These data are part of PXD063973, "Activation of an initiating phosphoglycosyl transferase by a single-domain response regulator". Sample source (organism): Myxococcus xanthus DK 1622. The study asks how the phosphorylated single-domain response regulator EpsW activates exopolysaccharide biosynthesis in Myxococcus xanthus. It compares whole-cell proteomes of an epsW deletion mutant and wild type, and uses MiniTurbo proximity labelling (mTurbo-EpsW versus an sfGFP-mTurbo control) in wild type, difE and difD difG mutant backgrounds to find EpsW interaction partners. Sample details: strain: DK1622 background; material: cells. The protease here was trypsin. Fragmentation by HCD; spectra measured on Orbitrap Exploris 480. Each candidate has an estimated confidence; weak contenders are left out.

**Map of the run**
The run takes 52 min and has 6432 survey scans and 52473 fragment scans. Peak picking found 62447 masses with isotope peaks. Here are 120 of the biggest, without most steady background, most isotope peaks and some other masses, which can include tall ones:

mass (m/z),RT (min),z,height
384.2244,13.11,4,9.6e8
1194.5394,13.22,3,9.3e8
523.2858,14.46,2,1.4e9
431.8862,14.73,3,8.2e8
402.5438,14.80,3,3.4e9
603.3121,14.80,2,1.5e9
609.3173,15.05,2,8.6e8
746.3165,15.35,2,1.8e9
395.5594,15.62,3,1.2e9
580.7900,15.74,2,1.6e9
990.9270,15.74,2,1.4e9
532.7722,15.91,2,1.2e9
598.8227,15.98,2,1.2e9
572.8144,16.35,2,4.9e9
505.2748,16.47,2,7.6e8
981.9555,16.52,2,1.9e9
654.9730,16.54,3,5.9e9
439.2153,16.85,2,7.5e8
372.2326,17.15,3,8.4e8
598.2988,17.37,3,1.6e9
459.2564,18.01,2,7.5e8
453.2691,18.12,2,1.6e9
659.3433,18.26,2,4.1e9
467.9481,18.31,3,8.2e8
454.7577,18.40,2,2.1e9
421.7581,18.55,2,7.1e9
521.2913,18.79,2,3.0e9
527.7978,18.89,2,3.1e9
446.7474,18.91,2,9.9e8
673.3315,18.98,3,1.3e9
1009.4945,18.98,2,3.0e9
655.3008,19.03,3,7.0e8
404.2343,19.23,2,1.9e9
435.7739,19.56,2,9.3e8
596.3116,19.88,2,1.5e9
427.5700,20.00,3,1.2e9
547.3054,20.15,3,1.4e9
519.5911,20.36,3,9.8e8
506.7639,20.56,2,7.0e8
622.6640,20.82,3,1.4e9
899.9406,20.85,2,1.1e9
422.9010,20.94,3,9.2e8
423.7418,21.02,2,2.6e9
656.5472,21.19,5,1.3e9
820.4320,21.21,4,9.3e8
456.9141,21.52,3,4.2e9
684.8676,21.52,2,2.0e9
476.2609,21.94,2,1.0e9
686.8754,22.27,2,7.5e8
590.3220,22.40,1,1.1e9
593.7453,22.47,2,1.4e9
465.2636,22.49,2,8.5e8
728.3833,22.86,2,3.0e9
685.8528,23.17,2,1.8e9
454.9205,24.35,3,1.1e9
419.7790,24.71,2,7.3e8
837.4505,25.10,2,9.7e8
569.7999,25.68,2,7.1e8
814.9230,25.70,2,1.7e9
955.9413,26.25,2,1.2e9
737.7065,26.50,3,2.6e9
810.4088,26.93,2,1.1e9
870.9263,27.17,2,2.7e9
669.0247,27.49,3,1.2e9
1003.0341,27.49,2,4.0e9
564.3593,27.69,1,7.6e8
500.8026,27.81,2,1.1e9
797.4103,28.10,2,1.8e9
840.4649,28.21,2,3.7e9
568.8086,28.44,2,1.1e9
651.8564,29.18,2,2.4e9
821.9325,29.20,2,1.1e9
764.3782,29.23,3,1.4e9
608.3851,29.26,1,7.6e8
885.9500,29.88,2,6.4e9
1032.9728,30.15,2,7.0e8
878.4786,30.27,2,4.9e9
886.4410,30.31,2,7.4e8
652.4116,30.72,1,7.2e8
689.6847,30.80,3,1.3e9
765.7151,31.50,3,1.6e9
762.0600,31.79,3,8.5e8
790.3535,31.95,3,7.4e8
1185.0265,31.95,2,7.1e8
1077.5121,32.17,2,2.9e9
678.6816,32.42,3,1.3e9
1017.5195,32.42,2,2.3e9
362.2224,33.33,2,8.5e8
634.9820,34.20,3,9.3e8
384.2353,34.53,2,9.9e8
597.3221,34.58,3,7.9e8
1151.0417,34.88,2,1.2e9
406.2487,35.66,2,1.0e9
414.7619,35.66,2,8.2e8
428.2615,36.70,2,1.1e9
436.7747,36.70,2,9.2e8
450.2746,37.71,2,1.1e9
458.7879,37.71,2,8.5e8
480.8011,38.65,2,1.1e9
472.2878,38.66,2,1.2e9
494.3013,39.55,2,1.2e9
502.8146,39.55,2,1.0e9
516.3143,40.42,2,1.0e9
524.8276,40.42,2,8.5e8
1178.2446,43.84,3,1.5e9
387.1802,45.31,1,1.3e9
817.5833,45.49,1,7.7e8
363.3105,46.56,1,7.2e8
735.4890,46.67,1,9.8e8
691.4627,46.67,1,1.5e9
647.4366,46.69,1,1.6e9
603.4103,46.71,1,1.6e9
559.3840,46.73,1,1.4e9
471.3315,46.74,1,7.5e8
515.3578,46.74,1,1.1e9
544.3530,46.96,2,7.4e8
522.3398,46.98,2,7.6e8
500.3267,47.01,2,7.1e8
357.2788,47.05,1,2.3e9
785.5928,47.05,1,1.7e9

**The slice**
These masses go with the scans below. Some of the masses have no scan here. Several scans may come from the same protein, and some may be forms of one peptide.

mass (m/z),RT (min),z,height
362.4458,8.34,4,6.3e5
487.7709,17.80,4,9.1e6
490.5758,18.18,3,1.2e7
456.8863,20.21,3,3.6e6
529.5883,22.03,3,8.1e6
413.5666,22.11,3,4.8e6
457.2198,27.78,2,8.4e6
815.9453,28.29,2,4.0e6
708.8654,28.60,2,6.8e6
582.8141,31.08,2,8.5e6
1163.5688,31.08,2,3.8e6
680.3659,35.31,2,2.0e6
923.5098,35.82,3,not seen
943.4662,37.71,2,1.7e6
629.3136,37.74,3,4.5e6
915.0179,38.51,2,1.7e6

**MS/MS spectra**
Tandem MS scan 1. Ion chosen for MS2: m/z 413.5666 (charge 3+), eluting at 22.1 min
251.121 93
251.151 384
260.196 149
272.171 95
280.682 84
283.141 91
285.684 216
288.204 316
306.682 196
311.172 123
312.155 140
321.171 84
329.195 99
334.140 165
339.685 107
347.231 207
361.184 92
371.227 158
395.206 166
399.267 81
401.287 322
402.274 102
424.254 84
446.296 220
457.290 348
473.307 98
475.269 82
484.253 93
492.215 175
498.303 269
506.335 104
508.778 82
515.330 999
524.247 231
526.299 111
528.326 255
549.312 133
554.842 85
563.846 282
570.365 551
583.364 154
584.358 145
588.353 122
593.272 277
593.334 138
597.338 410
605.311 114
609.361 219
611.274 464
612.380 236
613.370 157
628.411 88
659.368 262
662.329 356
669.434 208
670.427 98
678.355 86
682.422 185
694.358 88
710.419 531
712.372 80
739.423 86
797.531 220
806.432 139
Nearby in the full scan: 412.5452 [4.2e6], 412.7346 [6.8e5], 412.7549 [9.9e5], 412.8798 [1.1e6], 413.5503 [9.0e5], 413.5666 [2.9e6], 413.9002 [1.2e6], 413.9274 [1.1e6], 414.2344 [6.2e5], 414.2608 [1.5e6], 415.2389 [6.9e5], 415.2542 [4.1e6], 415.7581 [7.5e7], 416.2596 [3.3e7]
First choice: HLSGESLNLLR (confident, 99%)
Protein: Glutamate--tRNA ligase (gltX, Q1D8Y1)
Peak labels: b2 = 251.151, y2 = 288.204, b4 = 395.206, y3 = 401.287, y4-17 = 498.303, y4 = 515.330, b5 = 524.247, b6-18 = 593.272, b6 = 611.274, y5 = 628.411
Another precursor seems to contribute: VGEFFMAPGRK (3+), giving y4 = 457.290, y5 = 528.326, y6 = 659.368, y7 = 806.432

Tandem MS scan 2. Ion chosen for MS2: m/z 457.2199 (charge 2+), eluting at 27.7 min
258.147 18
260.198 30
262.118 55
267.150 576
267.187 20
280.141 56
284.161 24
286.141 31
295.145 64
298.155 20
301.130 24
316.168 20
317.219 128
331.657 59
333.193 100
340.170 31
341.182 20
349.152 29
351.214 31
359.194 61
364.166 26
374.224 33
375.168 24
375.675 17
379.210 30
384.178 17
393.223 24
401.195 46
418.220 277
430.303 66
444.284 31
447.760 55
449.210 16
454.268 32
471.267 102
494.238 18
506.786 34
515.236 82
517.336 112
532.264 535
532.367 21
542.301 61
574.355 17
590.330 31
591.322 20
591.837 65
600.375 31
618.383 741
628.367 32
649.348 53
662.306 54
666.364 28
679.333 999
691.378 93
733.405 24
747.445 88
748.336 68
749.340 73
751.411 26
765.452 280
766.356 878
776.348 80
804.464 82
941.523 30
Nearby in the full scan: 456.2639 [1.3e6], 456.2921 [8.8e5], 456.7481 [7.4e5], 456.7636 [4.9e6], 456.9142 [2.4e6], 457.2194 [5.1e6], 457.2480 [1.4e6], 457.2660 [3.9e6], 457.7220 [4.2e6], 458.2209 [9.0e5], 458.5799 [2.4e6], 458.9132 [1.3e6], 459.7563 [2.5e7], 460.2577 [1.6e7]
First choice: FSFNWGR (confident, 98%)
Protein: Outer membrane protein beta-barrel domain-containing protein (MXAN_5716, Q1D0G9)
Peak labels: int(FN) = 262.118, int(NW) = 301.130, y5-17^2 = 331.657, y5^2 = 340.170, int(SFN) = 349.152, b3-18 = 364.166, y6-17^2 = 375.168, y3-17 = 401.195, y3 = 418.220, y4-17 = 515.236, y4 = 532.264, y5-17 = 662.306, y5 = 679.333, y6-17 = 749.340
Another precursor seems to contribute: ADVAAHITGTVWK (3+), giving b3 = 286.141, y2 = 333.193, y5 = 590.330, y6 = 691.378, y7 = 804.464, y8 = 941.523

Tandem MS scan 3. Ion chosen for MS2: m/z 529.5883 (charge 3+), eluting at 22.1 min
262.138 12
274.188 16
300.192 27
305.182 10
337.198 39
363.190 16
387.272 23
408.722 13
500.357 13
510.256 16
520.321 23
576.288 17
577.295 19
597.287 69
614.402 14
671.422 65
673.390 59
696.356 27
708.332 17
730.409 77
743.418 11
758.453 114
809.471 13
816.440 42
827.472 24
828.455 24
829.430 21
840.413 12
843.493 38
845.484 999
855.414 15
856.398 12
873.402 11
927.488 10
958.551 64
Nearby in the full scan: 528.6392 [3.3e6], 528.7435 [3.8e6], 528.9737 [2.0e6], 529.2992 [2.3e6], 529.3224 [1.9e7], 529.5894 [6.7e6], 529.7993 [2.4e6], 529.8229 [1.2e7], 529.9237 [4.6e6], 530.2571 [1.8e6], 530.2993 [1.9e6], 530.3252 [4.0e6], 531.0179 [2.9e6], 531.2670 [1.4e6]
First choice: FKMPAGDGSVSFTDK (fairly confident, 90%)
Protein: Glutamate--tRNA ligase (gltX, Q1D8Y1)
Peak labels: y2 = 262.138, y3 = 363.190, y4 = 510.256, y5 = 597.287, y6 = 696.356, y8 = 840.413, b9-18 = 873.402
Another precursor seems to contribute: VISSGNLLVR (2+), giving y2 = 274.188, b3 = 300.192, y3 = 387.272, y4 = 500.357, y5 = 614.402, y6 = 671.422, y7 = 758.453, y8 = 845.484

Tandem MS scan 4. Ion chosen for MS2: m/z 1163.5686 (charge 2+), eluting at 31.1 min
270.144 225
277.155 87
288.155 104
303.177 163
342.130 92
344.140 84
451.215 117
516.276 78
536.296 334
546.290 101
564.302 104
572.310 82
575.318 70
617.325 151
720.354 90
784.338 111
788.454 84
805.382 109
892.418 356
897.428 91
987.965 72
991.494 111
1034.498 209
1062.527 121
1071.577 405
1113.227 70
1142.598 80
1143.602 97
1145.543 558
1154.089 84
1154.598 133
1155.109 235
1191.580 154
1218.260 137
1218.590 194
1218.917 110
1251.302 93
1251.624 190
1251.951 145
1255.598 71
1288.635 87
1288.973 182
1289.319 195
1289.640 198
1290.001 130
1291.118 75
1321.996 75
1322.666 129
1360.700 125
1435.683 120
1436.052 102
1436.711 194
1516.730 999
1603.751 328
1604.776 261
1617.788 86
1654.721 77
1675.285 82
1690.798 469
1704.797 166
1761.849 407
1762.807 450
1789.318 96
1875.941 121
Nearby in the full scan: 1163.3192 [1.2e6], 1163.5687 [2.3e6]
First choice: TSVYLASSPEVEAVSGQYFYK via the M+1 peak (confident, 99%)
Protein: Oxidoreductase, short chain dehydrogenase/reductase family (MXAN_0865, Q1DDZ7)
Peak labels: b3-18 = 270.144, b3 = 288.155, b4 = 451.215, b5-18 = 546.290, b5 = 564.302, b6-18 = 617.325, y6 = 805.382, y7 = 892.418, y8 = 991.494, y9 = 1062.527, y10 = 1191.580, y13 = 1516.730, y14 = 1603.751, y15 = 1690.798, y16 = 1761.849

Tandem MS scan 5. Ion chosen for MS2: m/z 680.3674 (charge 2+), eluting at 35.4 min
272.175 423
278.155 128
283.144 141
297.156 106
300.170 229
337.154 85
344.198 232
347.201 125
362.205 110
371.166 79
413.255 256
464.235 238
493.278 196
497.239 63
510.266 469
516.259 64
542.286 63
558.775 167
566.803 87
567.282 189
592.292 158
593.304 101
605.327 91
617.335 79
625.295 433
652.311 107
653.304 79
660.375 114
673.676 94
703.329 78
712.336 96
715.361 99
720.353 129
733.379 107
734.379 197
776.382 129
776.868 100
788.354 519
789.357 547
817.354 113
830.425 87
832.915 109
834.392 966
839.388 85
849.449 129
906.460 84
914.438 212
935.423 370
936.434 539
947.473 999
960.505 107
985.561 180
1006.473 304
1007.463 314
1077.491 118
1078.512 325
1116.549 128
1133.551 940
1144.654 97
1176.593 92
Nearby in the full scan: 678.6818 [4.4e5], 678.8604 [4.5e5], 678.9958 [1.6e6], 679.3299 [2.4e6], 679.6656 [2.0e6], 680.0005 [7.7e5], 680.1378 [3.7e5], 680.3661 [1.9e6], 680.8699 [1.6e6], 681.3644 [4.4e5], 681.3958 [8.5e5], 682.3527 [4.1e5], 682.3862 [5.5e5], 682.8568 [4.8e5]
First choice: LLWLNQQWMK (confident, 99%)
Protein: Glutamate--tRNA ligase (gltX, Q1D8Y1)
Peak labels: y2 = 278.155, int(NQQ) = 371.166, b3 = 413.255, y3 = 464.235, y8-17^2 = 558.775, y8^2 = 567.282, y4 = 592.292, y5-17 = 703.329, y5 = 720.353, y6-17 = 817.354, y6 = 834.392, y7 = 947.473, y8-17 = 1116.549, y8 = 1133.551
Another precursor seems to contribute: FTLLEEPQAAFYDYTAR (3+), giving b3 = 362.205, y4 = 510.266, y5 = 625.295, b6 = 733.379, y6 = 788.354, b7 = 830.425, y7 = 935.423

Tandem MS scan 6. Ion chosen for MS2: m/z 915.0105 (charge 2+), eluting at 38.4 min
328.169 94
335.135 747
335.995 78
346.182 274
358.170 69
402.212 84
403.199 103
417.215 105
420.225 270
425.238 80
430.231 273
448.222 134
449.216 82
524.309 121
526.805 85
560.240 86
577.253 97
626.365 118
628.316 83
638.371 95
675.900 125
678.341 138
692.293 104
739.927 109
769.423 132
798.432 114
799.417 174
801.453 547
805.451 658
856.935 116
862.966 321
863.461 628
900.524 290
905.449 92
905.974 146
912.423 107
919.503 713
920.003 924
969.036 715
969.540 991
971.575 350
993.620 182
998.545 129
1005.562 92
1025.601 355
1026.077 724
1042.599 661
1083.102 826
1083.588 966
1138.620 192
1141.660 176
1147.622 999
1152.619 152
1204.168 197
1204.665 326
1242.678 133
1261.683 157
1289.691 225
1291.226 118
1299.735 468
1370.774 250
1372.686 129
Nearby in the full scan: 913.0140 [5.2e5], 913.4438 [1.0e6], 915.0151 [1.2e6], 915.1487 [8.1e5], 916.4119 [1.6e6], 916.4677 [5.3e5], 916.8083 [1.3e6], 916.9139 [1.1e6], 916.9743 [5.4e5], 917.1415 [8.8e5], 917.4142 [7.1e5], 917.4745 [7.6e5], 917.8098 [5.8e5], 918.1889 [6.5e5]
First choice: LMTLAGTVAAVPVEVVMK (fairly confident, 90%)
Protein: DUF3108 domain-containing protein (MXAN_4656, Q1D3F1)
Peak labels: b3-18 = 328.169, b3 = 346.182, b8-18 = 769.423, y7 = 801.453, y8 = 900.524, y9 = 971.575, y10 = 1042.599, y11 = 1141.660, y13 = 1299.735, y14 = 1370.774

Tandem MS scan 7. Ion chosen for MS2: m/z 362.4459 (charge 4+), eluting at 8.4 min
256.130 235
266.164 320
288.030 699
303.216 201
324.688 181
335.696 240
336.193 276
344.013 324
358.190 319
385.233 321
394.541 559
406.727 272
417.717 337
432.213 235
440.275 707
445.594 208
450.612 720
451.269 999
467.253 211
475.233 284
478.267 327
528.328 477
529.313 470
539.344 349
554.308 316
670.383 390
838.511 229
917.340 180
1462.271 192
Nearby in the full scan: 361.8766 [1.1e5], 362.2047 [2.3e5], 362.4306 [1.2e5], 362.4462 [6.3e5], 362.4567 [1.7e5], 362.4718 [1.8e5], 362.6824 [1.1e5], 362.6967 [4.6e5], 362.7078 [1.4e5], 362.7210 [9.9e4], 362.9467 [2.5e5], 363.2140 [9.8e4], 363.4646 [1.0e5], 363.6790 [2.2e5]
First choice: KHPEADVMVHKR (confident, 99%)
Protein: Glutamate--tRNA ligase (gltX, Q1D8Y1)
Peak labels: b2 = 266.164, y2 = 303.216, y5^2 = 335.696, parent-17^4 = 358.190, y6^2 = 385.233, y10^3 = 394.541, y3 = 440.275, b4-17 = 475.233, y8^2 = 478.267, y4 = 539.344, y5 = 670.383

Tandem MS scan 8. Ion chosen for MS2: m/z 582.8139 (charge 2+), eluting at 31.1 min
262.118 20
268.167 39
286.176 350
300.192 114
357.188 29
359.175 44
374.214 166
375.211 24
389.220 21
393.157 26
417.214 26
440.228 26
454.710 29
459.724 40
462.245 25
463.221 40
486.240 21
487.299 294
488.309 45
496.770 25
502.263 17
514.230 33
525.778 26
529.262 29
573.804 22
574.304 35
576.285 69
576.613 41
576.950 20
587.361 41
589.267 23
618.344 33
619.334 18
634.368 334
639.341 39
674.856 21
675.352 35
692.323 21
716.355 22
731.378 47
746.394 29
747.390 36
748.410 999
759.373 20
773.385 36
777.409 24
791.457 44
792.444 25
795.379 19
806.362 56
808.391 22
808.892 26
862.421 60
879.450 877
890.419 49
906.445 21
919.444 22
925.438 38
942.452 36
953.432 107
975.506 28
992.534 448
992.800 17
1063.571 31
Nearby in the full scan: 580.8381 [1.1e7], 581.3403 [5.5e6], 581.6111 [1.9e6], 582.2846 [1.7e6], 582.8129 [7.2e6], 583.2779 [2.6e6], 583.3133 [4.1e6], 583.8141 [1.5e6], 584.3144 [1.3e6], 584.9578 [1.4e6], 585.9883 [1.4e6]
First choice: TALMNFLQAR (confident, 99%)
Protein: Glutamate--tRNA ligase (gltX, Q1D8Y1)
Peak labels: int(NF) = 262.118, b3-18 = 268.167, b3 = 286.176, y3-17 = 357.188, int(LMN) = 359.175, y3 = 374.214, a4 = 389.220, int(MNF) = 393.157, b4 = 417.214, y7^2 = 440.228, y4 = 487.299, y8^2 = 496.770, b5-17 = 514.230, parent-18^2 = 573.804, parent-17^2 = 574.304, y5 = 634.368, y6-17 = 731.378, y6 = 748.410, y7-17 = 862.421, y7 = 879.450, y8-17 = 975.506, y8 = 992.534, y9 = 1063.571

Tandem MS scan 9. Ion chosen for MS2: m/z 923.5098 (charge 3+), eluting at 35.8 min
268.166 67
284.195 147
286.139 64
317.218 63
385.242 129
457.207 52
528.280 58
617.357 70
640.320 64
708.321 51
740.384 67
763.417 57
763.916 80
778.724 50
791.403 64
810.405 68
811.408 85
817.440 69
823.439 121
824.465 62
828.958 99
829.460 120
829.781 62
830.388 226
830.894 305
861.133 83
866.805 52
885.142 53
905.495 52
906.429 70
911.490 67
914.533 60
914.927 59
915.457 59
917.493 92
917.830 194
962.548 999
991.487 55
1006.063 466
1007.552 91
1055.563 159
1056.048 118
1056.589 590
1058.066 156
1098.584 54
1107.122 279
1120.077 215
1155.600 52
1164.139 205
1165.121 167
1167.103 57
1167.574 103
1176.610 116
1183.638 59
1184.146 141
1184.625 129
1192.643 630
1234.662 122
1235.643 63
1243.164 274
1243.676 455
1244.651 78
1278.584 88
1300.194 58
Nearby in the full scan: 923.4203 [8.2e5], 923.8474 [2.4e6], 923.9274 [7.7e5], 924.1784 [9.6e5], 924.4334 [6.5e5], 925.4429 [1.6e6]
First choice: VALTGNTTSPGIGETLVLVGRDESLLR (fairly confident, 90%)
Protein: Glutamate--tRNA ligase (gltX, Q1D8Y1)
Peak labels: int(PGI) = 268.166, b3 = 284.195, int(TSP) = 286.139, b4 = 385.242, y5 = 617.357, b7-17 = 640.320, b8-18 = 740.384, y15^2 = 828.958, y15^2 isotope = 829.460, y25^3 = 866.805, y17-17^2 = 905.495, parent-18^3 = 917.493, parent-17^3 = 917.830, y18^2 = 962.548, y19^2 = 1006.063, y20^2 = 1056.589, y21-17^2 = 1098.584, y21^2 = 1107.122, y22-17^2 = 1155.600, y22^2 = 1164.139, y23-18^2 = 1183.638, y23-17^2 = 1184.146, b24^2 = 1184.625, y23^2 = 1192.643, y24-17^2 = 1234.662, y24^2 = 1243.164, y24^2 isotope = 1243.676

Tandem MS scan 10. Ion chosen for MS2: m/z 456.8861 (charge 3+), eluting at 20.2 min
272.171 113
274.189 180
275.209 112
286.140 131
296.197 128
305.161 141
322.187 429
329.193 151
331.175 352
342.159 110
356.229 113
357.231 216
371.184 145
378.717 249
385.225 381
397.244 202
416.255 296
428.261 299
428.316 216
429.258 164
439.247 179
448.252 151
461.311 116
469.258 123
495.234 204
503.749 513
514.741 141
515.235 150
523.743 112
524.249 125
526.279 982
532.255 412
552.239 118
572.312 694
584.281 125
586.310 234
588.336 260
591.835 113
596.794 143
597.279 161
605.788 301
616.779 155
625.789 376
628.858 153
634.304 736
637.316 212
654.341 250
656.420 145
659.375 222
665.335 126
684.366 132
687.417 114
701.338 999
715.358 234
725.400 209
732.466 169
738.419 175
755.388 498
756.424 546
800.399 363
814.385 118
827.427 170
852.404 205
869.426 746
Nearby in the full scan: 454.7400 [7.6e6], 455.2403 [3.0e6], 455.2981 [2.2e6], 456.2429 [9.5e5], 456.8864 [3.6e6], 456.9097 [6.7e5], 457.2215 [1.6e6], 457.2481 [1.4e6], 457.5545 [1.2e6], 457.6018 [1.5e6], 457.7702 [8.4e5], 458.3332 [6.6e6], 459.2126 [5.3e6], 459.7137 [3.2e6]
First choice: TGFGHNTQGFFR (confident, 99%)
Protein: Oxidoreductase, short chain dehydrogenase/reductase family (MXAN_0865, Q1DDZ7)
Peak labels: y2-17 = 305.161, y2 = 322.187, int(FGH) = 342.159, y3 = 469.258, y8-17^2 = 495.234, y8^2 = 503.749, b10-18^2 = 515.235, y9-17^2 = 523.743, y9-17^2 isotope = 524.249, y4 = 526.279, y9^2 = 532.255, y10-18^2 = 596.794, y10-17^2 = 597.279, y10^2 = 605.788, y11-17^2 = 625.789, y11^2 = 634.304, y5-17 = 637.316, y5 = 654.341, y6 = 755.388, y7-17 = 852.404, y7 = 869.426

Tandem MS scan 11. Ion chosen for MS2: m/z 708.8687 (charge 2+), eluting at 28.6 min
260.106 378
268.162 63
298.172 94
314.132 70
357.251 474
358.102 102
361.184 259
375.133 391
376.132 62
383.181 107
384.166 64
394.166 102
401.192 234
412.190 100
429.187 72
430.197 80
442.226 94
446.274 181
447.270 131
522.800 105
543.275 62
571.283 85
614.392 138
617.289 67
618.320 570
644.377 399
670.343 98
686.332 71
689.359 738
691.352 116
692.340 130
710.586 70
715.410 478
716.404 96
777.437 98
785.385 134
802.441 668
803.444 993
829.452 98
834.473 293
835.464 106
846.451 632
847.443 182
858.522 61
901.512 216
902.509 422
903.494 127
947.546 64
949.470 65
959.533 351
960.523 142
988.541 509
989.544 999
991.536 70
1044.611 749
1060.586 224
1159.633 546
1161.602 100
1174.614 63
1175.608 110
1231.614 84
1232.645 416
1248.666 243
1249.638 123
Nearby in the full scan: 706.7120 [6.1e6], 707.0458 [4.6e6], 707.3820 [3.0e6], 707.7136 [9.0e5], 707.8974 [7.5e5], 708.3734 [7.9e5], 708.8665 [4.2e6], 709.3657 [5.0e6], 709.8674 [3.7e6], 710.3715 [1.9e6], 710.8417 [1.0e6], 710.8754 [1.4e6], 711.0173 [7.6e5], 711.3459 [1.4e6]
First choice: GQGWSVLAGDTLGR (fairly confident, 90%)
Protein: Outer membrane protein beta-barrel domain-containing protein (MXAN_5716, Q1D0G9)
Peak labels: a4 = 401.192, b4 = 429.187, y4 = 446.274, y6 = 618.320, y7 = 689.359, y8 = 802.441, y9 = 901.512, y10 = 988.541, y11 = 1174.614

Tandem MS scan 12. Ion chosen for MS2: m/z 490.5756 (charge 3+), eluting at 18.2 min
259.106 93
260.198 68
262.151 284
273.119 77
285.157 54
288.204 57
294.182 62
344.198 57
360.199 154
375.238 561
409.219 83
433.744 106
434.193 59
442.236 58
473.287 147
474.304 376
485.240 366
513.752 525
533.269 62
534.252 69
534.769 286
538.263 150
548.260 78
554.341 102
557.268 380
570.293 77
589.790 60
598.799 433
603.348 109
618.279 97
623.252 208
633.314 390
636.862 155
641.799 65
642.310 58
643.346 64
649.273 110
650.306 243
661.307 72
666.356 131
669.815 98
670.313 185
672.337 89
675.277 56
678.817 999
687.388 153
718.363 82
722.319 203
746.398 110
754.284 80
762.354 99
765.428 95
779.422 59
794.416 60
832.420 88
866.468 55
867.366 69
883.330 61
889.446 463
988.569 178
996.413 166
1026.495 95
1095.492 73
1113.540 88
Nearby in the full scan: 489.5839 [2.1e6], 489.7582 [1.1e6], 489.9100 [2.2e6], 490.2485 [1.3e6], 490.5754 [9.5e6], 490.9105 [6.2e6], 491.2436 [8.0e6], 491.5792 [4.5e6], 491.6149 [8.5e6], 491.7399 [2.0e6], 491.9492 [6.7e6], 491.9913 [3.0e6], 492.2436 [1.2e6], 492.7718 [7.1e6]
First choice: LGWSHGNDEVISR (confident, 99%)
Protein: Glutamate--tRNA ligase (gltX, Q1D8Y1)
Peak labels: y2 = 262.151, y3 = 375.238, b8^2 = 434.193, y4 = 474.304, y9^2 = 513.752, y10-18^2 = 548.260, y10^2 = 557.268, y5 = 603.348, y11-17^2 = 641.799, y11^2 = 650.306, y12-18^2 = 669.815, y12-17^2 = 670.313, y12^2 = 678.817, y6 = 718.363, y7 = 832.420, b8 = 867.366, y8 = 889.446, b9 = 996.413, y9 = 1026.495, b10 = 1095.492, y10 = 1113.540
Another precursor seems to contribute: QFGASDSLKEYAR (3+), giving y3 = 409.219, y4 = 538.263, y5 = 666.356, y7 = 866.468

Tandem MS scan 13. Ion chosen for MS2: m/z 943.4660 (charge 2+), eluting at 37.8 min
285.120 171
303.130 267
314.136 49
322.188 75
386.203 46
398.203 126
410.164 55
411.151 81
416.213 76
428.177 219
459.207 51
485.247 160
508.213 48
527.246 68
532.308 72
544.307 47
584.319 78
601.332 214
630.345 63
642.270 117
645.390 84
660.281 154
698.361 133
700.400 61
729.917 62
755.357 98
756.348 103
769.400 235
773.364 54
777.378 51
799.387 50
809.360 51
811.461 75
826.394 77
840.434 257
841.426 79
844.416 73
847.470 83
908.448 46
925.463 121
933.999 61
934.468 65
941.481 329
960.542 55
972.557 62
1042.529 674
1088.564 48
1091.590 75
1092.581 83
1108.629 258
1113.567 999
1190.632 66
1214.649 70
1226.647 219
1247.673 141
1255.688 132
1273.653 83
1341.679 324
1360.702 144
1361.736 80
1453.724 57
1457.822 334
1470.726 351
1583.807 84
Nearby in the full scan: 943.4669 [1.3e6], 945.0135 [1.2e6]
First choice: SNTLEDIATTAANVYFR (confident, 99%)
Protein: Glutamate--tRNA ligase (gltX, Q1D8Y1)
Peak labels: b3-18 = 285.120, b3 = 303.130, y2 = 322.188, b4-18 = 398.203, b4 = 416.213, int(TLED) = 459.207, y3 = 485.247, b5-18 = 527.246, y4 = 584.319, b6-18 = 642.270, b6 = 660.281, y5 = 698.361, b7-18 = 755.357, b7-17 = 756.348, y6 = 769.400, b7 = 773.364, b8-18 = 826.394, y7 = 840.434, b8 = 844.416, parent-18^2 = 934.468, y8 = 941.481, y9 = 1042.529, y10 = 1113.567, y11 = 1226.647, y12 = 1341.679, y13 = 1470.726, y14 = 1583.807
Another precursor seems to contribute: ANTVIGSSIVIDGEISGDEDLVIQGTVK (3+), giving b4 = 386.203, y5 = 532.308, y6 = 645.390, y12 = 1273.653, y13 = 1360.702

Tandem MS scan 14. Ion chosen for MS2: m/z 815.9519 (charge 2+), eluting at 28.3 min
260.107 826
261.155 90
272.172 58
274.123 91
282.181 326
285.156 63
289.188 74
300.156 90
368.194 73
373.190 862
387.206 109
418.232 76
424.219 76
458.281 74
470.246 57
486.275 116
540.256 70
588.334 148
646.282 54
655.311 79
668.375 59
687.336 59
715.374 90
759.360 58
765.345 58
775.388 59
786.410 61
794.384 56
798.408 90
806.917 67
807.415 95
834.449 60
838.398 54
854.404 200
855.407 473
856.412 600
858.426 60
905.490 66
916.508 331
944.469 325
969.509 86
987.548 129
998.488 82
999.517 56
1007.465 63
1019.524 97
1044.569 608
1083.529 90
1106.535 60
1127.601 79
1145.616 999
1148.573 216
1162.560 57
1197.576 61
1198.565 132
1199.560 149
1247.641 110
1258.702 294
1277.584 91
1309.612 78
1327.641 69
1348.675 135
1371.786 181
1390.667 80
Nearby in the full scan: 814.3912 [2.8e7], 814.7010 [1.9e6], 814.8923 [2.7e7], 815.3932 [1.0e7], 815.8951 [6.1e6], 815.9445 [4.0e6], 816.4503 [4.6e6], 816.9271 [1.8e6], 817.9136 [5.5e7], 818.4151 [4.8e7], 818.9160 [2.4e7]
First choice: VC(cam)LITGATGGIGLEAAK (fairly confident, 90%)
Protein: Oxidoreductase, short chain dehydrogenase/reductase family (MXAN_0865, Q1DDZ7)
Peak labels: b2 = 260.107, int(C(cam)L) = 274.123, int(GGIG) = 285.156, y3 = 289.188, int(GLE) = 300.156, b3 = 373.190, int(C(cam)LI) = 387.206, y4 = 418.232, a4 = 458.281, b4 = 486.275, y6 = 588.334, b7 = 715.374, y10 = 916.508, y11 = 987.548, y12 = 1044.569, y13-18 = 1127.601, y13 = 1145.616, y14 = 1258.702, y15 = 1371.786

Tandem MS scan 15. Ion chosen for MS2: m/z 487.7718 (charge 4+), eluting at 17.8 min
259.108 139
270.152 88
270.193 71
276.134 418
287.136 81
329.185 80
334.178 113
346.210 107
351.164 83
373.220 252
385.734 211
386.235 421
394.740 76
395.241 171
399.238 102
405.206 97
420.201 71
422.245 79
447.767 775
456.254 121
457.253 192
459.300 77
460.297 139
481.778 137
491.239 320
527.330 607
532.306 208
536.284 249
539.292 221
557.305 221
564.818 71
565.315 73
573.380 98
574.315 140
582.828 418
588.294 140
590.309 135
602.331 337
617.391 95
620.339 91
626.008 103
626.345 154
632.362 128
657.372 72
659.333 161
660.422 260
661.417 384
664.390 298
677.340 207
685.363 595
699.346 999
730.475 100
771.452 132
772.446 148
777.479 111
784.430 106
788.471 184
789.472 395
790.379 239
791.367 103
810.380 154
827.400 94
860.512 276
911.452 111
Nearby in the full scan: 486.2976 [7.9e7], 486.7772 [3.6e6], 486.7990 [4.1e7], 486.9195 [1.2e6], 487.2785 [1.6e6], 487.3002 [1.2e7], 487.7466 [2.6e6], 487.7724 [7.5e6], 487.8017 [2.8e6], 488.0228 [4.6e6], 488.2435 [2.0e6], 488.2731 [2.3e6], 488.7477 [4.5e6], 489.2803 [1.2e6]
First choice: RLEGTQVTTNALHPGVVR (confident, 99%)
Protein: Oxidoreductase, short chain dehydrogenase/reductase family (MXAN_0865, Q1DDZ7)
Peak labels: b5-18^2 = 270.152, b2 = 270.193, int(GTQ) = 287.136, int(TQV) = 329.185, b6-18^2 = 334.178, b3 = 399.238, b4 = 456.254, y9^2 = 481.778, y5 = 527.330, y10^2 = 532.306, b5-18 = 539.292, b5 = 557.305, y11-17^2 = 574.315, y11^2 = 582.828, y12^2 = 632.362, a6 = 657.372, y6 = 664.390, b6 = 685.363, y7 = 777.479, b7 = 784.430
Another precursor seems to contribute: FQYYPTR (2+), giving b2 = 276.134, y3 = 373.220, y4 = 536.284, y5 = 699.346, y6 = 827.400

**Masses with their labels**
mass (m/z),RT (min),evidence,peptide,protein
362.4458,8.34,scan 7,KHPEADVMVHKR,gltX
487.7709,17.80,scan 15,RLEGTQVTTNALHPGVVR,"Oxidoreductase, short chain dehydrogenase/reductase family (Q1DDZ7)"
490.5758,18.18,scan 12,LGWSHGNDEVISR,gltX
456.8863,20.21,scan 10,TGFGHNTQGFFR,"Oxidoreductase, short chain dehydrogenase/reductase family (Q1DDZ7)"
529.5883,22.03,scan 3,FKMPAGDGSVSFTDK,gltX
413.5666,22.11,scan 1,HLSGESLNLLR,gltX
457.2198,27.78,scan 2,FSFNWGR,Outer membrane protein beta-barrel domain-containing protein (Q1D0G9)
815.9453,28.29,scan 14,VC(cam)LITGATGGIGLEAAK,"Oxidoreductase, short chain dehydrogenase/reductase family (Q1DDZ7)"
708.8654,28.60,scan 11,GQGWSVLAGDTLGR,Outer membrane protein beta-barrel domain-containing protein (Q1D0G9)
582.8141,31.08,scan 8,TALMNFLQAR,gltX
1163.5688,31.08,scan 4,TSVYLASSPEVEAVSGQYFYK via the M+1 peak,"Oxidoreductase, short chain dehydrogenase/reductase family (Q1DDZ7)"
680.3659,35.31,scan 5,LLWLNQQWMK,gltX
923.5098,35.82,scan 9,VALTGNTTSPGIGETLVLVGRDESLLR,gltX
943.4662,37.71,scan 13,SNTLEDIATTAANVYFR,gltX
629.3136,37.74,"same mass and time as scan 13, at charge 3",SNTLEDIATTAANVYFR,gltX
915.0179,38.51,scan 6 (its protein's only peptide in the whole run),LMTLAGTVAAVPVEVVMK,DUF3108 domain-containing protein (Q1D3F1) (rests on one peptide)

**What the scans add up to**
- Scans 1, 3, 5, 7, 8, 9, 12 and 13: 8 peptides of Glutamate--tRNA ligase (gltX, Q1D8Y1). These scans cover residues 24-33, 154-168, 255-266, 281-293, 317-326, 365-381, 394-404 and 445-471 of its 479 residues.
- Scans 2 and 11: 2 peptides of Outer membrane protein beta-barrel domain-containing protein (MXAN_5716, Q1D0G9). These scans cover residues 48-61 and 93-99 of its 236 residues.
- Scans 4, 10, 14 and 15: 4 peptides of Oxidoreductase, short chain dehydrogenase/reductase family (MXAN_0865, Q1DDZ7). These scans cover residues 5-21, 181-210 and 229-249 of its 280 residues.